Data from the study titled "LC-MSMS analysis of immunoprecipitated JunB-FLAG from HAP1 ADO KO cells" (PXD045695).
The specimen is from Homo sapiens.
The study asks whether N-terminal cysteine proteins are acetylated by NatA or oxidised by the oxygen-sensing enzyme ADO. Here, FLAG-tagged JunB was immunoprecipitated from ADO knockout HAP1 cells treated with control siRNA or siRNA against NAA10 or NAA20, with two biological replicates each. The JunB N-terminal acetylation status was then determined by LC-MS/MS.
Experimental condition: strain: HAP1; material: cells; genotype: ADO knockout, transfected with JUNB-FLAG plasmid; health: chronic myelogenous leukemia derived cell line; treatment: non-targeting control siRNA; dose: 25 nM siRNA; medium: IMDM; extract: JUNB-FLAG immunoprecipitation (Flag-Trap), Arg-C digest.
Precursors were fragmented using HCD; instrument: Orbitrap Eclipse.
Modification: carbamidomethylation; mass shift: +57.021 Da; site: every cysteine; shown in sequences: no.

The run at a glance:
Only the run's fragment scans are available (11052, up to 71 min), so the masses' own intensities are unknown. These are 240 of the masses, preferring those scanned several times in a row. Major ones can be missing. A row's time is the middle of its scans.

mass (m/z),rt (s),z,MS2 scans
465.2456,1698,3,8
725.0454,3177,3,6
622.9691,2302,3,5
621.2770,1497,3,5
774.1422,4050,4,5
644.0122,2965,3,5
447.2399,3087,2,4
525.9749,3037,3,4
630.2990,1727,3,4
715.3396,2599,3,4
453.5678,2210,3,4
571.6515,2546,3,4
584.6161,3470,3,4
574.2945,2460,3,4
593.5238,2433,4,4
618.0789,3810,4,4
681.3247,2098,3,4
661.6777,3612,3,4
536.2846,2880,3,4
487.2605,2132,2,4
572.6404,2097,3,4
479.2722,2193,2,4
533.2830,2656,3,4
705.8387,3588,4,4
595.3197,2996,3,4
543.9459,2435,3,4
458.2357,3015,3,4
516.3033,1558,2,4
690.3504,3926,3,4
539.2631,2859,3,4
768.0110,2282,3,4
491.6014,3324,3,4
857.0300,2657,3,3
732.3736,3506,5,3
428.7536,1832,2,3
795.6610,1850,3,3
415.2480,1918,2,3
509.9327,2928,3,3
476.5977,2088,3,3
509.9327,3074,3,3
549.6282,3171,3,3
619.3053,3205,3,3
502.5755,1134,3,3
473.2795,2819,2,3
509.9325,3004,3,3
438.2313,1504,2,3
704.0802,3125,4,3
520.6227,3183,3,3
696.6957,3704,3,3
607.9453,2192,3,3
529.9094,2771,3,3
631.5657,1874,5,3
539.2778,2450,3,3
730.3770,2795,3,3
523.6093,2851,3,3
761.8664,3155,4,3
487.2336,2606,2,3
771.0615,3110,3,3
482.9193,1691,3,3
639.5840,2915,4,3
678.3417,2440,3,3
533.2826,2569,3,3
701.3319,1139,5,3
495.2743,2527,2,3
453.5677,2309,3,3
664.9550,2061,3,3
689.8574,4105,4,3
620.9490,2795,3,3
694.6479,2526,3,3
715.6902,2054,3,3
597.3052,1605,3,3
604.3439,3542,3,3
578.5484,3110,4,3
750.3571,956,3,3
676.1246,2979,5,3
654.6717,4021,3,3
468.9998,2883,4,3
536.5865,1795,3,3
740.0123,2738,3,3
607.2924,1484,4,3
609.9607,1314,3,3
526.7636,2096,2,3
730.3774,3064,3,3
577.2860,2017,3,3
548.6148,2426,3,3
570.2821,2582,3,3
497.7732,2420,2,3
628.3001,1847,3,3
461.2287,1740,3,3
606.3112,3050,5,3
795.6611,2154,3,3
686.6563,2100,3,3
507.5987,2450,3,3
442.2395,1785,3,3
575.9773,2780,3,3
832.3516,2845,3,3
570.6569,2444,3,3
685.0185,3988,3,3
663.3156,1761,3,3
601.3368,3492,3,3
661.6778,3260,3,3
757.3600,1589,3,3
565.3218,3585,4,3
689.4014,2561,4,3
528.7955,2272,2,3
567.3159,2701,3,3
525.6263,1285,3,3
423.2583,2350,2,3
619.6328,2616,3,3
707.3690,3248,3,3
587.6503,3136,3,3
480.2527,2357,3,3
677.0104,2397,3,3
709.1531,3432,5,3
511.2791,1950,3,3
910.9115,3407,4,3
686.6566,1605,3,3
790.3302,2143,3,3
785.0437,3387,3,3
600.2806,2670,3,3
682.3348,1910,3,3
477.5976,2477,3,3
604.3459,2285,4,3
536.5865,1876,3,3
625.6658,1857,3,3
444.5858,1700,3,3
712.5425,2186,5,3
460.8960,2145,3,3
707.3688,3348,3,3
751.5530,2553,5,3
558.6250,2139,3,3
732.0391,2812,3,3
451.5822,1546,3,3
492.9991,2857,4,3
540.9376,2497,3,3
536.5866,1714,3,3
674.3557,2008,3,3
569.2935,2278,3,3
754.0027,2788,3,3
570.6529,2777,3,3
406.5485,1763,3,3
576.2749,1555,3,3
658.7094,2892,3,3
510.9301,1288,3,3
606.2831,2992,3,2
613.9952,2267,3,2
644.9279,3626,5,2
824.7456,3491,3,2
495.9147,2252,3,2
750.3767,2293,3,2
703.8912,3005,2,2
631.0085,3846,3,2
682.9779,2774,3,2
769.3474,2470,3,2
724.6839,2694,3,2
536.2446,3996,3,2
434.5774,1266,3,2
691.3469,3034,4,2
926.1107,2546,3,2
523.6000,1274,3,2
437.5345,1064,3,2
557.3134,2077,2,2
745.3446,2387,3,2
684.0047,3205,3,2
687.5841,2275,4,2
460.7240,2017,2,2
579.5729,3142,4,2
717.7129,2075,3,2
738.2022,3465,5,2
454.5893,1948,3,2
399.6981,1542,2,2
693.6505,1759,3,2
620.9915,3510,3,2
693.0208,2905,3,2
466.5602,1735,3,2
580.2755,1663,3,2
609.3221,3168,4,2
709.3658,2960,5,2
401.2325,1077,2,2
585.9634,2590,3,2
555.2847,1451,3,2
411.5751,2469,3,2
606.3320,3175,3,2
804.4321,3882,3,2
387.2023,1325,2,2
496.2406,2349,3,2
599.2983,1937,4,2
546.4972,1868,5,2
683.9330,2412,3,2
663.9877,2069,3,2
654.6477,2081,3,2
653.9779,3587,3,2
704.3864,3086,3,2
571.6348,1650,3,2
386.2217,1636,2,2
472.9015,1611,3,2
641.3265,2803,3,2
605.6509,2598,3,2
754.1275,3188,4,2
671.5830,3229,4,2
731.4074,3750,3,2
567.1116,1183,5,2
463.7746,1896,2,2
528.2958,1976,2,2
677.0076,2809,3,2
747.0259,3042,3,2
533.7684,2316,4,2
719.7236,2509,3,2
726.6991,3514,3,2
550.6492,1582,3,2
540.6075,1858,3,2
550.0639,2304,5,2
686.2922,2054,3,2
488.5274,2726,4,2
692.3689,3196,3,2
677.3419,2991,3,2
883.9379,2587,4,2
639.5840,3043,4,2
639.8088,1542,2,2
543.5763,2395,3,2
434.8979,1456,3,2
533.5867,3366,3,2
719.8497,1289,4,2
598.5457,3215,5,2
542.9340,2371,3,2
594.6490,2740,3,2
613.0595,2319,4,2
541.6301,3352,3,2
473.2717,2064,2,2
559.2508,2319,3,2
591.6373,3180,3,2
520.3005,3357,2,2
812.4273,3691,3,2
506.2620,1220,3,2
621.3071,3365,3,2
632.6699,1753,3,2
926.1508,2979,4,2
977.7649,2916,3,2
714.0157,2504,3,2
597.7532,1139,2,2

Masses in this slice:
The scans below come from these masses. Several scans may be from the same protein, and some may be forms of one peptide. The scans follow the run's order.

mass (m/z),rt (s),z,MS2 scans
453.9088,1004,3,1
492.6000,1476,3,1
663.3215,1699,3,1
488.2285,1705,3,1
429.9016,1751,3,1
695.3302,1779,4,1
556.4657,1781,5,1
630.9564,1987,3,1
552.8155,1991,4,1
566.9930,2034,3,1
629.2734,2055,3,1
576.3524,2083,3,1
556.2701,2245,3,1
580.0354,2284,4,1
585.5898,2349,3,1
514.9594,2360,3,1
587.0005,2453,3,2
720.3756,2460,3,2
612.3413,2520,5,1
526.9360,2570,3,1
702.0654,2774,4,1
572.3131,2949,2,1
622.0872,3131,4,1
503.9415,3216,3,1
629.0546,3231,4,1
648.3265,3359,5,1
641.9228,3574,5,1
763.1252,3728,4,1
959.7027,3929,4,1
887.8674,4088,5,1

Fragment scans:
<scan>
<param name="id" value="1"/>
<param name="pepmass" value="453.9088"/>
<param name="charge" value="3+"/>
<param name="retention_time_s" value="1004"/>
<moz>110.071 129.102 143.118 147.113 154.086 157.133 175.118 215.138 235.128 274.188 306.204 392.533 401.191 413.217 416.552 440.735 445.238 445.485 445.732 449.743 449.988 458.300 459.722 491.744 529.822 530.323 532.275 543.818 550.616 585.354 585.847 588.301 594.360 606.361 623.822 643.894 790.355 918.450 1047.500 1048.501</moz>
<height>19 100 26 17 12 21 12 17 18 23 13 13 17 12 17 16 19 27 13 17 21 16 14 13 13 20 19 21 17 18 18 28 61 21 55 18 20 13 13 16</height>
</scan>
Fragment ions:
157.133 a2+
175.118 y1+
274.188 y2+
392.533 y9+++
459.722 y7++
532.275 y4+
588.301 y9++
623.822 y10++
790.355 y6+
918.450 y7+
1047.500 y8+
1048.501 y8+ isotope
ID: LAKEKEEEEVR [99%]
Source protein: DnaJ homolog subfamily C member 2 (DNAJC2, Q99543)

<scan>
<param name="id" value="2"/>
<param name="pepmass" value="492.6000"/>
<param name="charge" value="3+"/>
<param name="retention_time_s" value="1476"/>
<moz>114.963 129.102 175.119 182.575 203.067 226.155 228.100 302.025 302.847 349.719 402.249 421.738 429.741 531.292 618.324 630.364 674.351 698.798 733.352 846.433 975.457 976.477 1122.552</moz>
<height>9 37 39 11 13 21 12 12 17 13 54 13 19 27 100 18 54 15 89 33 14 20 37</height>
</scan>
Fragment ions:
175.119 y1+
203.067 internal DS
226.155 b2+
402.249 y3+
429.741 b7++
531.292 y4+
618.324 y5+
630.364 b5+
674.351 y11++
733.352 y6+
846.433 y7+
1122.552 y9+
ID: KPKFELDSEQVR [99%]
Source protein: N-alpha-acetyltransferase 35, NatC auxiliary subunit (NAA35, Q5VZE5)

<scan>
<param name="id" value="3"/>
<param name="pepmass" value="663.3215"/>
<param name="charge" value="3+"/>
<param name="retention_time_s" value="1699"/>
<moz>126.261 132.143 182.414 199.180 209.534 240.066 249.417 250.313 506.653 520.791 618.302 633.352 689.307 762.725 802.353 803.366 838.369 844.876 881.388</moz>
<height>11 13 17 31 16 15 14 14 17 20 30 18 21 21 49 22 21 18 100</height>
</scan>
Fragment ions: none
ID: no peptide assigned

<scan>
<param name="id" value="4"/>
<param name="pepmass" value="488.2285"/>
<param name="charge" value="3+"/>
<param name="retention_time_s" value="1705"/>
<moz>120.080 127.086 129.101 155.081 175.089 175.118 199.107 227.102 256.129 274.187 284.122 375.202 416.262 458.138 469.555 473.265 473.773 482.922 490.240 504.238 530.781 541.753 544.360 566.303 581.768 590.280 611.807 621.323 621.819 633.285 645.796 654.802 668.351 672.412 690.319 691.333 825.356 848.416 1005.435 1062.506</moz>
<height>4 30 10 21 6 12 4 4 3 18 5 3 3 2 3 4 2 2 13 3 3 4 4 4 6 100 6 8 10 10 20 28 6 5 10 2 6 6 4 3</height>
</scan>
Fragment ions:
127.086 a2+
155.081 b2+
175.118 y1+
199.107 internal PT
227.102 internal PE
256.129 a3+
284.122 b3+
490.240 y3+
541.753 y8++
581.768 y9-NH3++
590.280 y9++
645.796 y10-H2O++
654.802 y10++
690.319 internal PTRYGD
825.356 y6+
ID: GPEPTRYGDWER [99%]
Source protein: Succinate dehydrogenase assembly factor 4, mitochondrial (SDHAF4, Q5VUM1)

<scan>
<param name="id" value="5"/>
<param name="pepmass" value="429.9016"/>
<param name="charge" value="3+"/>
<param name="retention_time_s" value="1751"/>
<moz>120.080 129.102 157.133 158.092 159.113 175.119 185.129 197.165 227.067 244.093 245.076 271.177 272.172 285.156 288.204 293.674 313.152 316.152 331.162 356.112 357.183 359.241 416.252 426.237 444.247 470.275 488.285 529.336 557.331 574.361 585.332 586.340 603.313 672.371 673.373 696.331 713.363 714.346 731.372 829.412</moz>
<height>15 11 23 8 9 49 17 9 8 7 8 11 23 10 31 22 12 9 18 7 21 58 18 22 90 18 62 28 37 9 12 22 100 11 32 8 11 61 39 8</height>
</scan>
Fragment ions:
157.133 internal AL-CO
158.092 y1-NH3+
175.119 y1+
185.129 internal AL
227.067 internal DE-H2O
244.093 internal QD
245.076 internal DE
271.177 y2-NH3+
288.204 y2+
313.152 b3-H2O+
316.152 internal SDL
331.162 b3+
357.183 y6-H2O++
359.241 y3+
416.252 a4+
426.237 b4-H2O+
444.247 b4+
470.275 y4-H2O+
488.285 y4+
529.336 a5+
557.331 b5+
603.313 y5+
713.363 y6-H2O+
714.346 y6-NH3+
731.372 y6+
ID: KSDLIQDEALR [99%]
Source protein: E3 SUMO-protein ligase NSE2 (NSMCE2, Q96MF7)

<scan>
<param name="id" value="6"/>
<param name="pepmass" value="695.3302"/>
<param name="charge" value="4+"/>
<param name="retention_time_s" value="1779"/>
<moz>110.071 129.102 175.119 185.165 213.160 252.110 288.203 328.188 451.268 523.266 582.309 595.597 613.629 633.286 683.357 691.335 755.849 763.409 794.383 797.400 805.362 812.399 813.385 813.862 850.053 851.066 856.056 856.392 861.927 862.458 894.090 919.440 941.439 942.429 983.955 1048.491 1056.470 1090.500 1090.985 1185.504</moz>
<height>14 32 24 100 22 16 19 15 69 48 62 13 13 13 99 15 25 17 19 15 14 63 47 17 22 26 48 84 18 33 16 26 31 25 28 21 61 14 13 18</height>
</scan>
Fragment ions:
110.071 imm(H)
175.119 y1+
185.165 a2+
213.160 b2+
288.203 y2+
328.188 b3+
451.268 y3+
582.309 y4+
683.357 y5+
794.383 y6-H2O+
797.400 b14++
812.399 y6+
856.056 y21+++
856.392 y21+++ isotope
861.927 b15++
919.440 b16++
941.439 y7+
983.955 b17++
1048.491 b18++
1056.470 y8+
1090.500 b19-NH3++
1090.985 y17++
1185.504 y9+
ID: VIDAAKHAHKFCNTEDEETMYLR [99%]
Source protein: STING ER exit protein (STEEP1, Q9H5V9)

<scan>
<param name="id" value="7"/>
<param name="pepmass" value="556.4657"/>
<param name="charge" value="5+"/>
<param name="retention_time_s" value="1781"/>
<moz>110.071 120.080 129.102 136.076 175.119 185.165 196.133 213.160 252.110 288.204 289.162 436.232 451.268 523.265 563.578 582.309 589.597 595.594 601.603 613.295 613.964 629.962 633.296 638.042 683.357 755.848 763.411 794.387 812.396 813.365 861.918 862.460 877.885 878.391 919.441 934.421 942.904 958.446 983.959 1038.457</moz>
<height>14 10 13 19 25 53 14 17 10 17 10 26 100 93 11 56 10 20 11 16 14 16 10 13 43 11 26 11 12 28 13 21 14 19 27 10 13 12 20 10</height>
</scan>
The same neutral mass as scan 6, in a different charge state and at about the same time. The peaks in common include scan 6's b16++, b17++, y1+, y2+, y3+, y4+, y5+ and y6+.
Fragment ions:
110.071 imm(H)
120.080 imm(F)
136.076 imm(Y)
175.119 y1+
185.165 a2+
213.160 b2+
288.204 y2+
451.268 y3+
582.309 y4+
613.295 b16+++
683.357 y5+
794.387 y6-H2O+
812.396 y6+
861.918 b15++
919.441 b16++
983.959 b17++
1038.457 y8-H2O+
ID: VIDAAKHAHKFCNTEDEETMYLR [90%]
Source protein: STING ER exit protein (STEEP1, Q9H5V9)

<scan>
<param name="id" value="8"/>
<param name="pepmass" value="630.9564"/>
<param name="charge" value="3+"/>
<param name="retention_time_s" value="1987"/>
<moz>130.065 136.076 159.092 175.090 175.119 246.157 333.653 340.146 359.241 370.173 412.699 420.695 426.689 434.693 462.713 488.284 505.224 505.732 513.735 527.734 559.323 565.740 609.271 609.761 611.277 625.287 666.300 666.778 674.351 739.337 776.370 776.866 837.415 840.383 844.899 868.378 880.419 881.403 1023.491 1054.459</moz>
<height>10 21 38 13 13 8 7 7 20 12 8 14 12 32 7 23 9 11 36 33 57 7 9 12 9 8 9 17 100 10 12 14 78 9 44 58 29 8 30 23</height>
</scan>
Fragment ions:
136.076 imm(Y)
159.092 imm(W)
175.090 a2+
175.119 y1+
246.157 y2+
340.146 b3+
359.241 y3+
370.173 b6++
434.693 b7++
488.284 y4+
527.734 b8++
559.323 y5+
609.271 b9++
611.277 b5+
625.287 p-NH3+++
666.778 b10++
674.351 y6+
739.337 b6+
776.370 y12++
776.866 y12++ isotope
837.415 y7+
840.383 a7+
844.899 y13++
868.378 b7+
880.419 y14++
1023.491 y8+
1054.459 b8+
ID: MAHRDQEWYDAEIAR [99%]
Source protein: Coiled-coil domain-containing protein 50 (CCDC50, Q8IVM0)

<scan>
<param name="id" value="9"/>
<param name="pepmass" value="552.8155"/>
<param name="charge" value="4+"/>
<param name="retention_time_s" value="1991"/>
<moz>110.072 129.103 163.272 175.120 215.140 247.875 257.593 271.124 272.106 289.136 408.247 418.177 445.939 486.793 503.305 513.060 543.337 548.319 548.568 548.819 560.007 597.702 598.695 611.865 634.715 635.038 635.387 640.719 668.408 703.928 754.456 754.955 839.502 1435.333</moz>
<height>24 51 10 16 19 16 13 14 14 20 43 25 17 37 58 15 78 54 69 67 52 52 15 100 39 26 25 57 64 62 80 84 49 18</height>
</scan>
Fragment ions:
110.072 imm(H)
175.120 y1+
215.140 internal IT
271.124 b2-H2O+
272.106 b2-NH3+
289.136 b2+
408.247 y11+++
418.177 b3+
445.939 y12+++
486.793 y9++
503.305 y14+++
543.337 y10++
548.319 p-H2O++++
548.568 p-NH3++++
548.819 p-NH3++++ isotope
560.007 y16+++
597.702 y17+++
611.865 y11++
640.719 y18+++
668.408 y12++
703.928 y13++
754.456 y14++
754.955 y14++ isotope
839.502 y16++
ID: CKELGITALHIKLRATGGNR [99%]
Source protein: Small ribosomal subunit protein uS11 (RPS14, P62263)

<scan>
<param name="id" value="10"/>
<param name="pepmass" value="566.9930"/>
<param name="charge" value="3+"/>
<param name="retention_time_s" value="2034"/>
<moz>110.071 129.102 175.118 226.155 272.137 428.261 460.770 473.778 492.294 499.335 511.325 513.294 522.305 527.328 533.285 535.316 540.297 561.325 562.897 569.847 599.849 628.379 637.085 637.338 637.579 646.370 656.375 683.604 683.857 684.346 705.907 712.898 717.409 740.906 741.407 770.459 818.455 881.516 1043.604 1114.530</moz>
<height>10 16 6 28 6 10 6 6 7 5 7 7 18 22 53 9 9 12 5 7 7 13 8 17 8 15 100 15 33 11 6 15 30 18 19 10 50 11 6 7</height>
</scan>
Fragment ions:
175.118 y1+
226.155 internal PK
272.137 y2-NH3+
428.261 b4+
473.778 y8++
499.335 a5+
511.325 internal PKTAL
513.294 y9-H2O++
522.305 y9++
527.328 b5+
533.285 y4+
561.325 p-NH3+++
628.379 a6+
646.370 y5+
656.375 b6+
705.907 b13++
717.409 y6+
818.455 y7+
881.516 b8+
1043.604 y9+
ID: RISAVEPKTALPFNR [99%]
Source protein: LIM domain only protein 7 (LMO7, Q8WWI1)

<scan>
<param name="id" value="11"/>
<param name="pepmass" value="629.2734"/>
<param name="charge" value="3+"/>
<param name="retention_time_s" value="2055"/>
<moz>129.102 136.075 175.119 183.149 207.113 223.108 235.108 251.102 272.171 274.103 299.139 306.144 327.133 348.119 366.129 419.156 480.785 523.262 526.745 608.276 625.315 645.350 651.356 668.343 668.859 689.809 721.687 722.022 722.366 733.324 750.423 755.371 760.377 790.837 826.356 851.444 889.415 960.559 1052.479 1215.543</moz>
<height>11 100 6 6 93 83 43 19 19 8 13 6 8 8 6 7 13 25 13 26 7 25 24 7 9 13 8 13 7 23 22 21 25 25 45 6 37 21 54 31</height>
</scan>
Fragment ions:
136.075 imm(Y)
175.119 y1+
207.113 a2+
223.108 internal SY-CO
235.108 b2+
251.102 internal SY
272.171 y2+
274.103 internal ADS
299.139 internal YY-CO
306.144 b3+
327.133 internal YY
348.119 internal DSY-H2O
366.129 internal DSY
526.745 y9++
608.276 y10++
645.350 y6+
689.809 y11++
733.324 y12++
760.377 y7+
790.837 y13++
826.356 y14++
889.415 y8+
1052.479 y9+
1215.543 y10+
ID: AYADSYYYEDGGMKPR [99%]
Source protein: Coiled-coil domain-containing protein 50 (CCDC50, Q8IVM0)

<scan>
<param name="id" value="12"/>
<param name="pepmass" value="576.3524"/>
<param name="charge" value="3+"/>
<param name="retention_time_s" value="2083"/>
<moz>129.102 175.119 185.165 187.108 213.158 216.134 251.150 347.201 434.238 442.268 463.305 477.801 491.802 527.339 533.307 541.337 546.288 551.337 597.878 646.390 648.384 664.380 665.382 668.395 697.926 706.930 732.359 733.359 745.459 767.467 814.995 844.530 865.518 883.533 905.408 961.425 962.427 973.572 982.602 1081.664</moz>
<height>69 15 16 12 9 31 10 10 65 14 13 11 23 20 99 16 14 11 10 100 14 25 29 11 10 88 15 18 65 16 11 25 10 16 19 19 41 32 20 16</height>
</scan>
Fragment ions:
175.119 y1+
491.802 b9++
541.337 b10++
646.390 y6+
697.926 b13++
745.459 y7+
883.533 y9-H2O+
982.602 b9+
1081.664 b10+
ID: RFPQALIVGVKKGGTR [35%]; another sequence or form [65%]
Source protein: Heparan sulfate glucosamine 3-O-sulfotransferase 6 (HS3ST6, Q96QI5), if the peptide is right

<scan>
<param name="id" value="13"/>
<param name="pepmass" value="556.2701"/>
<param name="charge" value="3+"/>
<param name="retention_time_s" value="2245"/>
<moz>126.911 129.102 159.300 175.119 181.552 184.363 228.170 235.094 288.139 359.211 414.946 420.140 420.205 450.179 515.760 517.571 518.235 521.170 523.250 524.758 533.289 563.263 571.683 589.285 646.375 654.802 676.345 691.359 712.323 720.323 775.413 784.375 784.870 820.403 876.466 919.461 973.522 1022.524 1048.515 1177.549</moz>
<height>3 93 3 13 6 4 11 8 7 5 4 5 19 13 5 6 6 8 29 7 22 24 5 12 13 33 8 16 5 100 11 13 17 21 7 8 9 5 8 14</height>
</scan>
Fragment ions:
175.119 y1+
228.170 b2+
359.211 b3+
450.179 y3+
515.760 y8-H2O++
523.250 y12+++
524.758 y8++
563.263 y4+
589.285 y9++
654.802 y10++
691.359 y5+
720.323 y11++
784.375 y12++
784.870 y12++ isotope
820.403 y6+
919.461 y7+
1048.515 y8+
1177.549 y9+
ID: VKMMEEVEKLCDR [99%]
Source protein: DnaJ homolog subfamily C member 2 (DNAJC2, Q99543)

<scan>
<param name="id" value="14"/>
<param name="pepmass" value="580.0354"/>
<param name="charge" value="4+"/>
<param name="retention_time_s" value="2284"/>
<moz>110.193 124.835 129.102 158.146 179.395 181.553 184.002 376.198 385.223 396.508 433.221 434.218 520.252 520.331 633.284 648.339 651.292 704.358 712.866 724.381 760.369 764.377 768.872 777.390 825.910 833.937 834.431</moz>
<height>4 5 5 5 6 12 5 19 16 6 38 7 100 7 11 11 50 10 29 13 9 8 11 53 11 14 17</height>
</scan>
Fragment ions:
376.198 y4+
385.223 b3+
433.221 y5+
520.252 y6+
633.284 y7-H2O+
648.339 b12++
651.292 y7+
704.358 b13-NH3++
712.866 b13++
724.381 b6+
760.369 y15-NH3++
764.377 y8+
768.872 y15++
777.390 b14++
833.937 b15++
834.431 b15++ isotope
ID: IRDPNQGGKDITEEIMSGGGSR [90%]
Source protein: Eukaryotic translation initiation factor 4 gamma 3 (EIF4G3, O43432)

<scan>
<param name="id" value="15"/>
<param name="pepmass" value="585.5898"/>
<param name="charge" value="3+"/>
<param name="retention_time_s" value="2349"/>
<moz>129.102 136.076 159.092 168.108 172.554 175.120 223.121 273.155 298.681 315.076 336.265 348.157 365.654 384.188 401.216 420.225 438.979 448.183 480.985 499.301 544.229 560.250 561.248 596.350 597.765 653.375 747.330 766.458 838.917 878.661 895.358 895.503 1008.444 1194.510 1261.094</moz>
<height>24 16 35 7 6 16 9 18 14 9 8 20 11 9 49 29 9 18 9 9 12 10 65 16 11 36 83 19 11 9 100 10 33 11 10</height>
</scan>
Fragment ions:
136.076 imm(Y)
159.092 imm(W)
175.120 y1+
365.654 y5-NH3++
384.188 y3-NH3+
401.216 y3+
448.183 b9++
560.250 b6+
561.248 y4+
597.765 b11++
747.330 y5+
895.358 b9+
1008.444 b10+
ID: SGRDSGYGDIWCPER [90%]
Source protein: LIM domain only protein 7 (LMO7, Q8WWI1)
Probable co-eluting peptide: LTIHAPPQELGPPVQR, 3+, precursor 585.00. Ions: y4+ 499.301, y5+ 596.350, y6+ 653.375, y7+ 766.458, y8+ 895.503

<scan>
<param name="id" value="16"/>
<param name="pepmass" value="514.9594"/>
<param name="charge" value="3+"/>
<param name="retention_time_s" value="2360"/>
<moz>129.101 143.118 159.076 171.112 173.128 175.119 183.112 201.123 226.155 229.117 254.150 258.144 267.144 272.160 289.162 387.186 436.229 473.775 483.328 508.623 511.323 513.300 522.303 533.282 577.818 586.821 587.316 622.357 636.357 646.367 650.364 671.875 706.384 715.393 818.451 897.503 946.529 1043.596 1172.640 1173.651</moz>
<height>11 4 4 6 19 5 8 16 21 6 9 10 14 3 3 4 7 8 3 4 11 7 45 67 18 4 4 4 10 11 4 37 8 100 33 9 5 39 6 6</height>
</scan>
Against scan 10, the neutral mass is about 156.10 Da lighter. Recurring here: scan 10's y1+, y4+, y5+, y7+, y8++, y9+ and y9++. Moved by the same mass: scan 10's b4+ to 272.160 (b3+ here).
Fragment ions:
143.118 internal AV-CO
159.076 internal SA
171.112 internal AV
173.128 a2+
175.119 y1+
183.112 b2-H2O+
201.123 b2+
226.155 internal PK
229.117 internal VE
254.150 b3-H2O+
258.144 internal SAV
267.144 y4++
272.160 b3+
289.162 y2+
387.186 internal SAVE
436.229 y3+
473.775 y8++
511.323 internal PKTAL
513.300 y9-H2O++
522.303 y9++
533.282 y4+
577.818 y10-H2O++
586.821 y10++
636.357 y11++
646.367 y5+
671.875 y12++
706.384 y13-H2O++
715.393 y13++
818.451 y7+
897.503 b9+
1043.596 y9+
1172.640 y10+
1173.651 y10+ isotope
ID: ISAVEPKTALPFNR [99%]
Source protein: LIM domain only protein 7 (LMO7, Q8WWI1)

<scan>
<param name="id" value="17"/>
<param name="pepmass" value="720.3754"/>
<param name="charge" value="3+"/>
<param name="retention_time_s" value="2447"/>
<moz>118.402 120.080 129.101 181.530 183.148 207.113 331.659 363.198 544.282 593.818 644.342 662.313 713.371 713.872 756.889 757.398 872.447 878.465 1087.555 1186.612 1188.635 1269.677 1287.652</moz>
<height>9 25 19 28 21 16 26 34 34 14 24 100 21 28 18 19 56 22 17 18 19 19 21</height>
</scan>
Fragment ions:
331.659 y6++
363.198 y3+
544.282 b10++
593.818 b11++
644.342 b12++
662.313 y6+
713.371 b7-NH3+
872.447 y8+
878.465 y16++
1087.555 b10+
1186.612 b11+
1269.677 b12-H2O+
ID: SGMKIGRIEDVTPIPSDSTR [90%]
Source protein: Small ribosomal subunit protein uS11 (RPS14, P62263)

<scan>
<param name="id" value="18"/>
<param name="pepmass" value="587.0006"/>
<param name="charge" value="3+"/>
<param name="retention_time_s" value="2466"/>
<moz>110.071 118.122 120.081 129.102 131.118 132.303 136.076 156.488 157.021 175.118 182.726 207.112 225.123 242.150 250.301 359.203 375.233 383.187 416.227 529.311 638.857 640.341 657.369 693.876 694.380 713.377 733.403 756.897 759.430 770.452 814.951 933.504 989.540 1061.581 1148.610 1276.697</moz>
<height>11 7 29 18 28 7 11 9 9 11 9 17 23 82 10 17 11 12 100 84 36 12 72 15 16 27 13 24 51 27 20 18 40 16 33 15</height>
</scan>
Fragment ions:
136.076 imm(Y)
175.118 y1+
225.123 b2-NH3+
242.150 b2+
359.203 y3+
416.227 y4+
529.311 y5+
638.857 y11++
640.341 y6-NH3+
657.369 y6+
693.876 y12-H2O++
694.380 y12-NH3++
759.430 y13++
770.452 y7+
814.951 y14-NH3++
933.504 y8+
989.540 b8+
1061.581 y9+
1148.610 y10+
1276.697 y11+
ID: LQLQKSQYLQLGPSR [99%]
Source protein: CREB-regulated transcription coactivator 1 (CRTC1, Q6UUV9)

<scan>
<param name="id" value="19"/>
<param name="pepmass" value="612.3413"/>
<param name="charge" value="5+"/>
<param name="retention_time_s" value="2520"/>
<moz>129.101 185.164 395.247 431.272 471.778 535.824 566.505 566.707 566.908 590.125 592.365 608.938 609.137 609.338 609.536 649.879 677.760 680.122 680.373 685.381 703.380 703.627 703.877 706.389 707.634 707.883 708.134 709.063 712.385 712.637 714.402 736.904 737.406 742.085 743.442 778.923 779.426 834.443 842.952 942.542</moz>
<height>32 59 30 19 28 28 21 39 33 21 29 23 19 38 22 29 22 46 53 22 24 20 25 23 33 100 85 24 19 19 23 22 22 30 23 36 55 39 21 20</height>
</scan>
Fragment ions:
185.164 a2+
395.247 y10+++
431.272 y3+
471.778 y8++
535.824 y9++
592.365 y10++
608.938 p-NH3^5
609.137 p-NH3^5 isotope
609.338 p-NH3^5 2nd isotope
609.536 p-NH3^5 3rd isotope
649.879 y11++
685.381 y17+++
706.389 b6+
709.063 y18+++
714.402 y12++
742.085 y19+++
778.923 y13++
779.426 y13++ isotope
834.443 b7+
842.952 y14++
942.542 y8+
ID: LVQHDLQVAKQLQEEDLKAQAQLQKR [99%]
Source protein: Coiled-coil domain-containing protein 50 (CCDC50, Q8IVM0)

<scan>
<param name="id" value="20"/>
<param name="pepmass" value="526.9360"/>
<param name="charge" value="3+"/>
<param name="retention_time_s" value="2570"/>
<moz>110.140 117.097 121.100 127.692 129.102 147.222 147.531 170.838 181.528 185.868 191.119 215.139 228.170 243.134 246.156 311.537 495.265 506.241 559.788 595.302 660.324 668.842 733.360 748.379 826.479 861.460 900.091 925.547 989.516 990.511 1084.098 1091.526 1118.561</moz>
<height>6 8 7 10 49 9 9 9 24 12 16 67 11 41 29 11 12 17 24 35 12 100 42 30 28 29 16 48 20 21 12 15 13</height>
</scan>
Fragment ions:
215.139 a2+
243.134 b2+
246.156 y2+
495.265 y8++
506.241 y4+
559.788 y9++
595.302 y10++
660.324 y11-NH3++
668.842 y11++
733.360 y12++
748.379 y6+
861.460 y7+
989.516 y8+
990.511 y8+ isotope
1118.561 y9+
ID: IEFAEQINKMEAR [99%]
Source protein: Pinin (PNN, Q9H307)

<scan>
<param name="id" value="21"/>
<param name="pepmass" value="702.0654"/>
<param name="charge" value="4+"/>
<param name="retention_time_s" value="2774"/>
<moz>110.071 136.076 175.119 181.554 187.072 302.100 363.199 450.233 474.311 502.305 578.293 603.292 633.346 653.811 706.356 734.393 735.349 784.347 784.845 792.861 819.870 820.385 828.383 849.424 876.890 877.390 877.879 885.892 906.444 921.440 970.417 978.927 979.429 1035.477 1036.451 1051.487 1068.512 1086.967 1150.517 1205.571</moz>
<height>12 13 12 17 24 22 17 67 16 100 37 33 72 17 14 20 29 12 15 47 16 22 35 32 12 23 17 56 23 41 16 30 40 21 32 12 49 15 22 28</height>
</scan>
Fragment ions:
110.071 imm(H)
136.076 imm(Y)
175.119 y1+
187.072 internal GE
302.100 internal DGE
363.199 y3+
450.233 y4+
474.311 a5+
502.305 b5+
578.293 y5+
603.292 y10++
633.346 b6+
653.811 y11++
706.356 y6+
734.393 b7+
735.349 y12++
784.347 y13-NH3++
784.845 y13-NH3++ isotope
792.861 y13++
819.870 y14-NH3++
820.385 y7+
828.383 y14++
849.424 b8+
876.890 y15-H2O++
877.390 y15-NH3++
885.892 y15++
906.444 b9+
921.440 y8+
970.417 y17-NH3++
978.927 y17++
979.429 y17++ isotope
1035.477 b10+
1036.451 y18++
1051.487 y9-NH3+
1068.512 y9+
1086.967 y19++
1150.517 b11+
1205.571 y10+
ID: PPPPIMTDGEDADYTHFTNQQSSTR [99%]
Source protein: Coiled-coil domain-containing protein 50 (CCDC50, Q8IVM0)

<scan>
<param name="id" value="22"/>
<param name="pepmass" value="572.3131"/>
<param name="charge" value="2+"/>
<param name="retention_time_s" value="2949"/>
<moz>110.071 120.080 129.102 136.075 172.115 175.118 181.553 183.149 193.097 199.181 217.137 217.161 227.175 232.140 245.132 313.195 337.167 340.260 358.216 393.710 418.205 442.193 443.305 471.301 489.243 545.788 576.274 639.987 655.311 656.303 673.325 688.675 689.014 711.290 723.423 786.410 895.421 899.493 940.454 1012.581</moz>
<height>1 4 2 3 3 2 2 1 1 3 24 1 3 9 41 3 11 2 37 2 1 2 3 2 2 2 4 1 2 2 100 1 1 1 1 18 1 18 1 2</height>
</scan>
Fragment ions:
175.118 y1+
199.181 internal LL-CO
217.137 a2+
227.175 internal LL
232.140 y2+
245.132 b2+
337.167 y7++
340.260 internal LLL
358.216 b3+
393.710 y8++
418.205 y4+
442.193 internal PSAAD
443.305 a4+
471.301 b4+
489.243 y5+
576.274 y6+
655.311 y7-H2O+
656.303 y7-NH3+
673.325 y7+
786.410 y8+
899.493 y9+
1012.581 y10+
ID: MLLLPSAADGR [99%]
Source protein: DnaJ homolog subfamily C member 2 (DNAJC2, Q99543)

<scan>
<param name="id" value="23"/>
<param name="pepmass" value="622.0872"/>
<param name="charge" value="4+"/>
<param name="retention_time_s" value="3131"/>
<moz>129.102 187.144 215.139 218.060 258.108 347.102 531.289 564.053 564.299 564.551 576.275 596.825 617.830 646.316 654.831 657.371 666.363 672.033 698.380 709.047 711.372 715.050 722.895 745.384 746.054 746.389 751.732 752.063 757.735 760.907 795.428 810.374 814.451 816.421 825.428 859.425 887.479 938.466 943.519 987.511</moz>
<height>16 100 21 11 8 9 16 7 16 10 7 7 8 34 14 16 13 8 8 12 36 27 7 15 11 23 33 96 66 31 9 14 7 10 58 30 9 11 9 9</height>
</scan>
Fragment ions:
187.144 a2+
215.139 b2+
258.108 internal QE
531.289 y4+
596.825 y20++++
617.830 p-NH3++++
646.316 y5+
672.033 y17+++
715.050 y18+++
722.895 y12++
745.384 y6+
757.735 y19+++
795.428 y20+++
859.425 y7+
943.519 y16++
ID: TLQEQLEKAKESLKNVDENIR [99%]
Source protein: Pinin (PNN, Q9H307)
Probable co-eluting peptide: GCEVIQEIKSFSQEGR, 3+, precursor 622.97. Ions: b2+ 218.060, b3+ 347.102, y5+ 576.275, y7+ 810.374, y8+ 938.466

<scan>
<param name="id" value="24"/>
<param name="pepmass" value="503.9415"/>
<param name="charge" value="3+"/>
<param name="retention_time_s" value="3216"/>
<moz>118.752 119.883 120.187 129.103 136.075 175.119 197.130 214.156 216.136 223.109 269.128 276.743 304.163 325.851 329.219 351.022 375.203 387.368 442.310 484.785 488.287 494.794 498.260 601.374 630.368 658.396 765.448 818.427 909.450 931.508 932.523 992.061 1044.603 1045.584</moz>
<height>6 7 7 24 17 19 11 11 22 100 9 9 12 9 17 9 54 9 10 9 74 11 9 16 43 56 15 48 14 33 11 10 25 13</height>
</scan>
Fragment ions:
136.075 imm(Y)
175.119 y1+
216.136 internal SK
223.109 a2+
304.163 y2+
329.219 internal SKL
375.203 y3+
488.287 y4+
601.374 y5+
630.368 y11++
658.396 y6+
818.427 y7+
909.450 b8+
931.508 y8+
1044.603 y9+
ID: SYSKLLCGLLAER [99%]
Source protein: Macrophage migration inhibitory factor (MIF, P14174)

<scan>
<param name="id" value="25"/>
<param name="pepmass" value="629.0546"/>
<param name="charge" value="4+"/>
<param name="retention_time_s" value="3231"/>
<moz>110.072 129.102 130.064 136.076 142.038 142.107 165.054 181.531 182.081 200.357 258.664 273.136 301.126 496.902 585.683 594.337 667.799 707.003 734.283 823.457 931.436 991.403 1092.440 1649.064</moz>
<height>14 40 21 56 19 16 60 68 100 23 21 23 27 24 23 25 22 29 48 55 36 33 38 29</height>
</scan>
Fragment ions:
110.072 imm(H)
136.076 imm(Y)
182.081 y1+
273.136 a2+
301.126 b2+
667.799 b11++
734.283 b5+
823.457 y7+
991.403 b7+
1092.440 b8+
ID: HYCLCWATKGGNELGLKEITY [90%]
Source protein: Leucine carboxyl methyltransferase 1 (LCMT1, Q9UIC8)

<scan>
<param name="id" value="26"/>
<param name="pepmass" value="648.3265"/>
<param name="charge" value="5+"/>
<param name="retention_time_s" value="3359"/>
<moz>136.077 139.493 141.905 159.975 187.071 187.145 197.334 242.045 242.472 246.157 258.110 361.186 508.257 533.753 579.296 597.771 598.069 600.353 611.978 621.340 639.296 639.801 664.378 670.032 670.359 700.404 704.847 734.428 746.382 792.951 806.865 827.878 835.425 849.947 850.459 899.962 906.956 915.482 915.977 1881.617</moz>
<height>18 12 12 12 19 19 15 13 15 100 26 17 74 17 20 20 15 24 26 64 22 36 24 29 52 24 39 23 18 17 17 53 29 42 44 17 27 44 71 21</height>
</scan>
Fragment ions:
136.077 imm(Y)
187.071 internal DA
246.157 y2+
361.186 y3+
508.257 y4+
533.753 b8++
597.771 b9++
600.353 y10++
621.340 y5+
639.296 b10-H2O++
639.801 b10-NH3++
664.378 y11++
704.847 b11++
734.428 y6+
827.878 b13++
849.947 y15++
906.956 y16-NH3++
915.482 y16++
915.977 y16++ isotope
ID: CKEDEKYLQTIMDANAQSHKLIIFDAR [90%]
Source protein: Phosphatidylinositol-3-phosphate phosphatase MTMR1 (MTMR1, Q13613)

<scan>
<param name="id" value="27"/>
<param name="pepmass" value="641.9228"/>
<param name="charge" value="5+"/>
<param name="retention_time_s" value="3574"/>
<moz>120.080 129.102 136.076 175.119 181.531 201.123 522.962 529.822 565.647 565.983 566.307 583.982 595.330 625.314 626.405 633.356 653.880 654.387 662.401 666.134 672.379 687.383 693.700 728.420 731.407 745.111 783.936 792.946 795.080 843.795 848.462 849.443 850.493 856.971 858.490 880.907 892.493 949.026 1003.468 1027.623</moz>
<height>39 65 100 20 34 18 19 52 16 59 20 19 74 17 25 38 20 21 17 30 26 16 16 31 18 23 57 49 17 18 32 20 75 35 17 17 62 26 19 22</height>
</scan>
Fragment ions:
136.076 imm(Y)
175.119 y1+
595.330 y15+++
728.420 y12++
783.936 y13-H2O++
792.946 y13++
848.462 y14-NH3++
856.971 y14++
892.493 y15++
949.026 y16++
ID: YKDLEQQDCEIAQEIQEKLAIEAERR [60%]; another sequence or form [40%]
Source protein: Coiled-coil domain-containing protein 50 (CCDC50, Q8IVM0), if the peptide is right

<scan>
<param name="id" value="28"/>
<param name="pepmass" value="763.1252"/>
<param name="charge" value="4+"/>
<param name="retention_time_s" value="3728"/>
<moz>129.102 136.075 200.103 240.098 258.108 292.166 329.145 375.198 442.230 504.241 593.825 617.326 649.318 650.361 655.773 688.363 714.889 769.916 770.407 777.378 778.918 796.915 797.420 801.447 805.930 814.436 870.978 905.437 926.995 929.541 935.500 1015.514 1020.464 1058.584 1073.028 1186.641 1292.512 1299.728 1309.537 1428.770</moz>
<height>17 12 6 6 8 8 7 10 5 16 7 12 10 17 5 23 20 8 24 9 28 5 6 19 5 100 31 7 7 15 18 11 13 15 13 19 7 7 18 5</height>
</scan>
Fragment ions:
136.075 imm(Y)
200.103 internal AQ
240.098 internal EQ-H2O
258.108 internal EQ
292.166 b2+
329.145 internal AQE
375.198 y3+
442.230 internal EIAQ
504.241 y4+
593.825 y10++
617.326 y5+
649.318 b5+
650.361 y11++
688.363 y6+
714.889 y12++
769.916 y13-H2O++
770.407 y13-NH3++
777.378 b6+
778.918 y13++
801.447 y7+
805.930 y14-NH3++
814.436 y14++
870.978 y15++
905.437 b7+
926.995 y16-NH3++
929.541 y8+
935.500 y16++
1015.514 y17++
1020.464 b8+
1058.584 y9+
1073.028 y18++
1186.641 y10+
1292.512 b10-NH3+
1299.728 y11+
1309.537 b10+
1428.770 y12+
ID: YKDLEQQDCEIAQEIQEKLAIEAER [98%]
Source protein: Coiled-coil domain-containing protein 50 (CCDC50, Q8IVM0)

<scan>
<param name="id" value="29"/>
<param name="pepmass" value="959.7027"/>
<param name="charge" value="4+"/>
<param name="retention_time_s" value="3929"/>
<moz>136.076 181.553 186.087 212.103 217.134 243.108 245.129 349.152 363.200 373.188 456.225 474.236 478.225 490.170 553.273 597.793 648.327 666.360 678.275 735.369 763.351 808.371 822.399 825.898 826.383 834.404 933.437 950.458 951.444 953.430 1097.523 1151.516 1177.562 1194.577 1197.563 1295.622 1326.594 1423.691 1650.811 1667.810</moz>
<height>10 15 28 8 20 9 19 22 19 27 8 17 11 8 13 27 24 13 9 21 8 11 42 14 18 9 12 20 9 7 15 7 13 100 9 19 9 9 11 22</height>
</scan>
Fragment ions:
136.076 imm(Y)
186.087 b2+
212.103 internal PN
243.108 internal NQ
245.129 y2-NH3+
349.152 b3+
363.200 y3+
373.188 internal PFQ
456.225 internal NVNQ
474.236 internal PFQT
478.225 y4+
553.273 internal PNVNQ
597.793 y11++
648.327 y6+
666.360 internal PNVNQI
735.369 y7+
808.371 b8-H2O+
822.399 y8+
825.898 y15-NH3++
826.383 b8+
834.404 y15++
933.437 y9-NH3+
950.458 y9+
1097.523 y10+
1177.562 y11-NH3+
1194.577 y11+
1295.622 y12+
1423.691 y13+
1667.810 y15+
ID: GQYYGGSLPNVNQIGSGTM[Oxidation]DLPFQTPFQSSGLDTSR [90%]
Source protein: CREB-regulated transcription coactivator 1 (CRTC1, Q6UUV9)

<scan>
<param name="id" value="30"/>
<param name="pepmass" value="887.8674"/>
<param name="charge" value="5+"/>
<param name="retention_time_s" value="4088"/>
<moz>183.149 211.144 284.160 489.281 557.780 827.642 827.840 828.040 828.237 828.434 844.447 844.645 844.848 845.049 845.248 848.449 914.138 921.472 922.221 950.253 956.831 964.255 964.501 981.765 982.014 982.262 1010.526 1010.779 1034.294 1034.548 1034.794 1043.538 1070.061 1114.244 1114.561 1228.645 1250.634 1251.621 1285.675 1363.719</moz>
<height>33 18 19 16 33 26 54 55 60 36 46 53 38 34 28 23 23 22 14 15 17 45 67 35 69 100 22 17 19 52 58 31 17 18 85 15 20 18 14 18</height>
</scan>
Fragment ions:
284.160 b3-H2O+
489.281 y4+
557.780 y10++
827.642 y37^5
827.840 y37^5 isotope
828.040 y37^5 2nd isotope
828.237 y37^5 3rd isotope
828.434 y7-NH3+
964.501 b18++
1114.244 y29+++
1114.561 y10+
1251.621 y11+
ID: LSTPIAGLDNINVFLKACEQIGLKEAQLFHPGDLQDLSNR [60%]; another sequence or form [40%]
Source protein: LIM domain only protein 7 (LMO7, Q8WWI1), if the peptide is right

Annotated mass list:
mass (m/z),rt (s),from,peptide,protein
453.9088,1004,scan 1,LAKEKEEEEVR,DNAJC2
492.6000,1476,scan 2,KPKFELDSEQVR,NAA35
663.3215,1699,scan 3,unassigned,-
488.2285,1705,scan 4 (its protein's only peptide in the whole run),GPEPTRYGDWER,SDHAF4 (rests on one peptide)
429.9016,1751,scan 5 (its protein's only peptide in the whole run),KSDLIQDEALR,NSMCE2 (rests on one peptide)
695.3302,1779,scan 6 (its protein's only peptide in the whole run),VIDAAKHAHKFCNTEDEETMYLR,STEEP1 (rests on one peptide)
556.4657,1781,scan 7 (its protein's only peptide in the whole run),VIDAAKHAHKFCNTEDEETMYLR,STEEP1 (rests on one peptide)
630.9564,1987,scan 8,MAHRDQEWYDAEIAR,CCDC50
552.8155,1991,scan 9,CKELGITALHIKLRATGGNR,RPS14
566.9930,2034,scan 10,RISAVEPKTALPFNR,LMO7
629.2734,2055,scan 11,AYADSYYYEDGGMKPR,CCDC50
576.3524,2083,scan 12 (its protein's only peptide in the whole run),RFPQALIVGVKKGGTR (only a guess),"HS3ST6, if the peptide is right (rests on one peptide)"
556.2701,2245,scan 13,VKMMEEVEKLCDR,DNAJC2
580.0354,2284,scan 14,IRDPNQGGKDITEEIMSGGGSR,EIF4G3
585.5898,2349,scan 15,SGRDSGYGDIWCPER,LMO7
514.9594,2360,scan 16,ISAVEPKTALPFNR,LMO7
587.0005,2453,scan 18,LQLQKSQYLQLGPSR,CRTC1
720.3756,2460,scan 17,SGMKIGRIEDVTPIPSDSTR,RPS14
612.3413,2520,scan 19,LVQHDLQVAKQLQEEDLKAQAQLQKR,CCDC50
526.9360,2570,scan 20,IEFAEQINKMEAR,PNN
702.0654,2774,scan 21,PPPPIMTDGEDADYTHFTNQQSSTR,CCDC50
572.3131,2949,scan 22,MLLLPSAADGR,DNAJC2
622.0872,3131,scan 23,TLQEQLEKAKESLKNVDENIR,PNN
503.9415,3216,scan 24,SYSKLLCGLLAER,MIF
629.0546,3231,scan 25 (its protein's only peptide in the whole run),HYCLCWATKGGNELGLKEITY,LCMT1 (rests on one peptide)
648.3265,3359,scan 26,CKEDEKYLQTIMDANAQSHKLIIFDAR,MTMR1
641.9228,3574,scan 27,YKDLEQQDCEIAQEIQEKLAIEAERR (uncertain),"CCDC50, if the peptide is right"
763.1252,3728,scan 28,YKDLEQQDCEIAQEIQEKLAIEAER,CCDC50
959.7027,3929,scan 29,GQYYGGSLPNVNQIGSGTM[Oxidation]DLPFQTPFQSSGLDTSR,CRTC1
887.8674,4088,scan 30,LSTPIAGLDNINVFLKACEQIGLKEAQLFHPGDLQDLSNR (uncertain),"LMO7, if the peptide is right"

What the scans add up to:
- Scans 1, 13 and 22: 3 peptides of DnaJ homolog subfamily C member 2 (DNAJC2, Q99543). These scans cover residues 1-11, 322-332 and 374-386 of its 621 residues.
- Scans 8, 11, 19, 21 and 28: 5 peptides of Coiled-coil domain-containing protein 50 (CCDC50, Q8IVM0). These scans cover residues 51-101, 139-154, 166-180 and 266-290 of its 306 residues. Scan 27 may belong here too.
- Scans 9 and 17: 2 peptides of Small ribosomal subunit protein uS11 (RPS14, P62263). These scans cover residues 85-104 and 122-141 of its 151 residues.
- Scans 10, 15 and 16: 3 peptides of LIM domain only protein 7 (LMO7, Q8WWI1). These scans cover residues 217-231 and 298-312 of its 1683 residues. Scan 30 may belong here too.
- Scans 18 and 29: 2 peptides of CREB-regulated transcription coactivator 1 (CRTC1, Q6UUV9). These scans cover residues 43-93 of its 634 residues.
- Scans 20 and 23: 2 peptides of Pinin (PNN, Q9H307). These scans cover residues 7-27 and 272-284 of its 717 residues.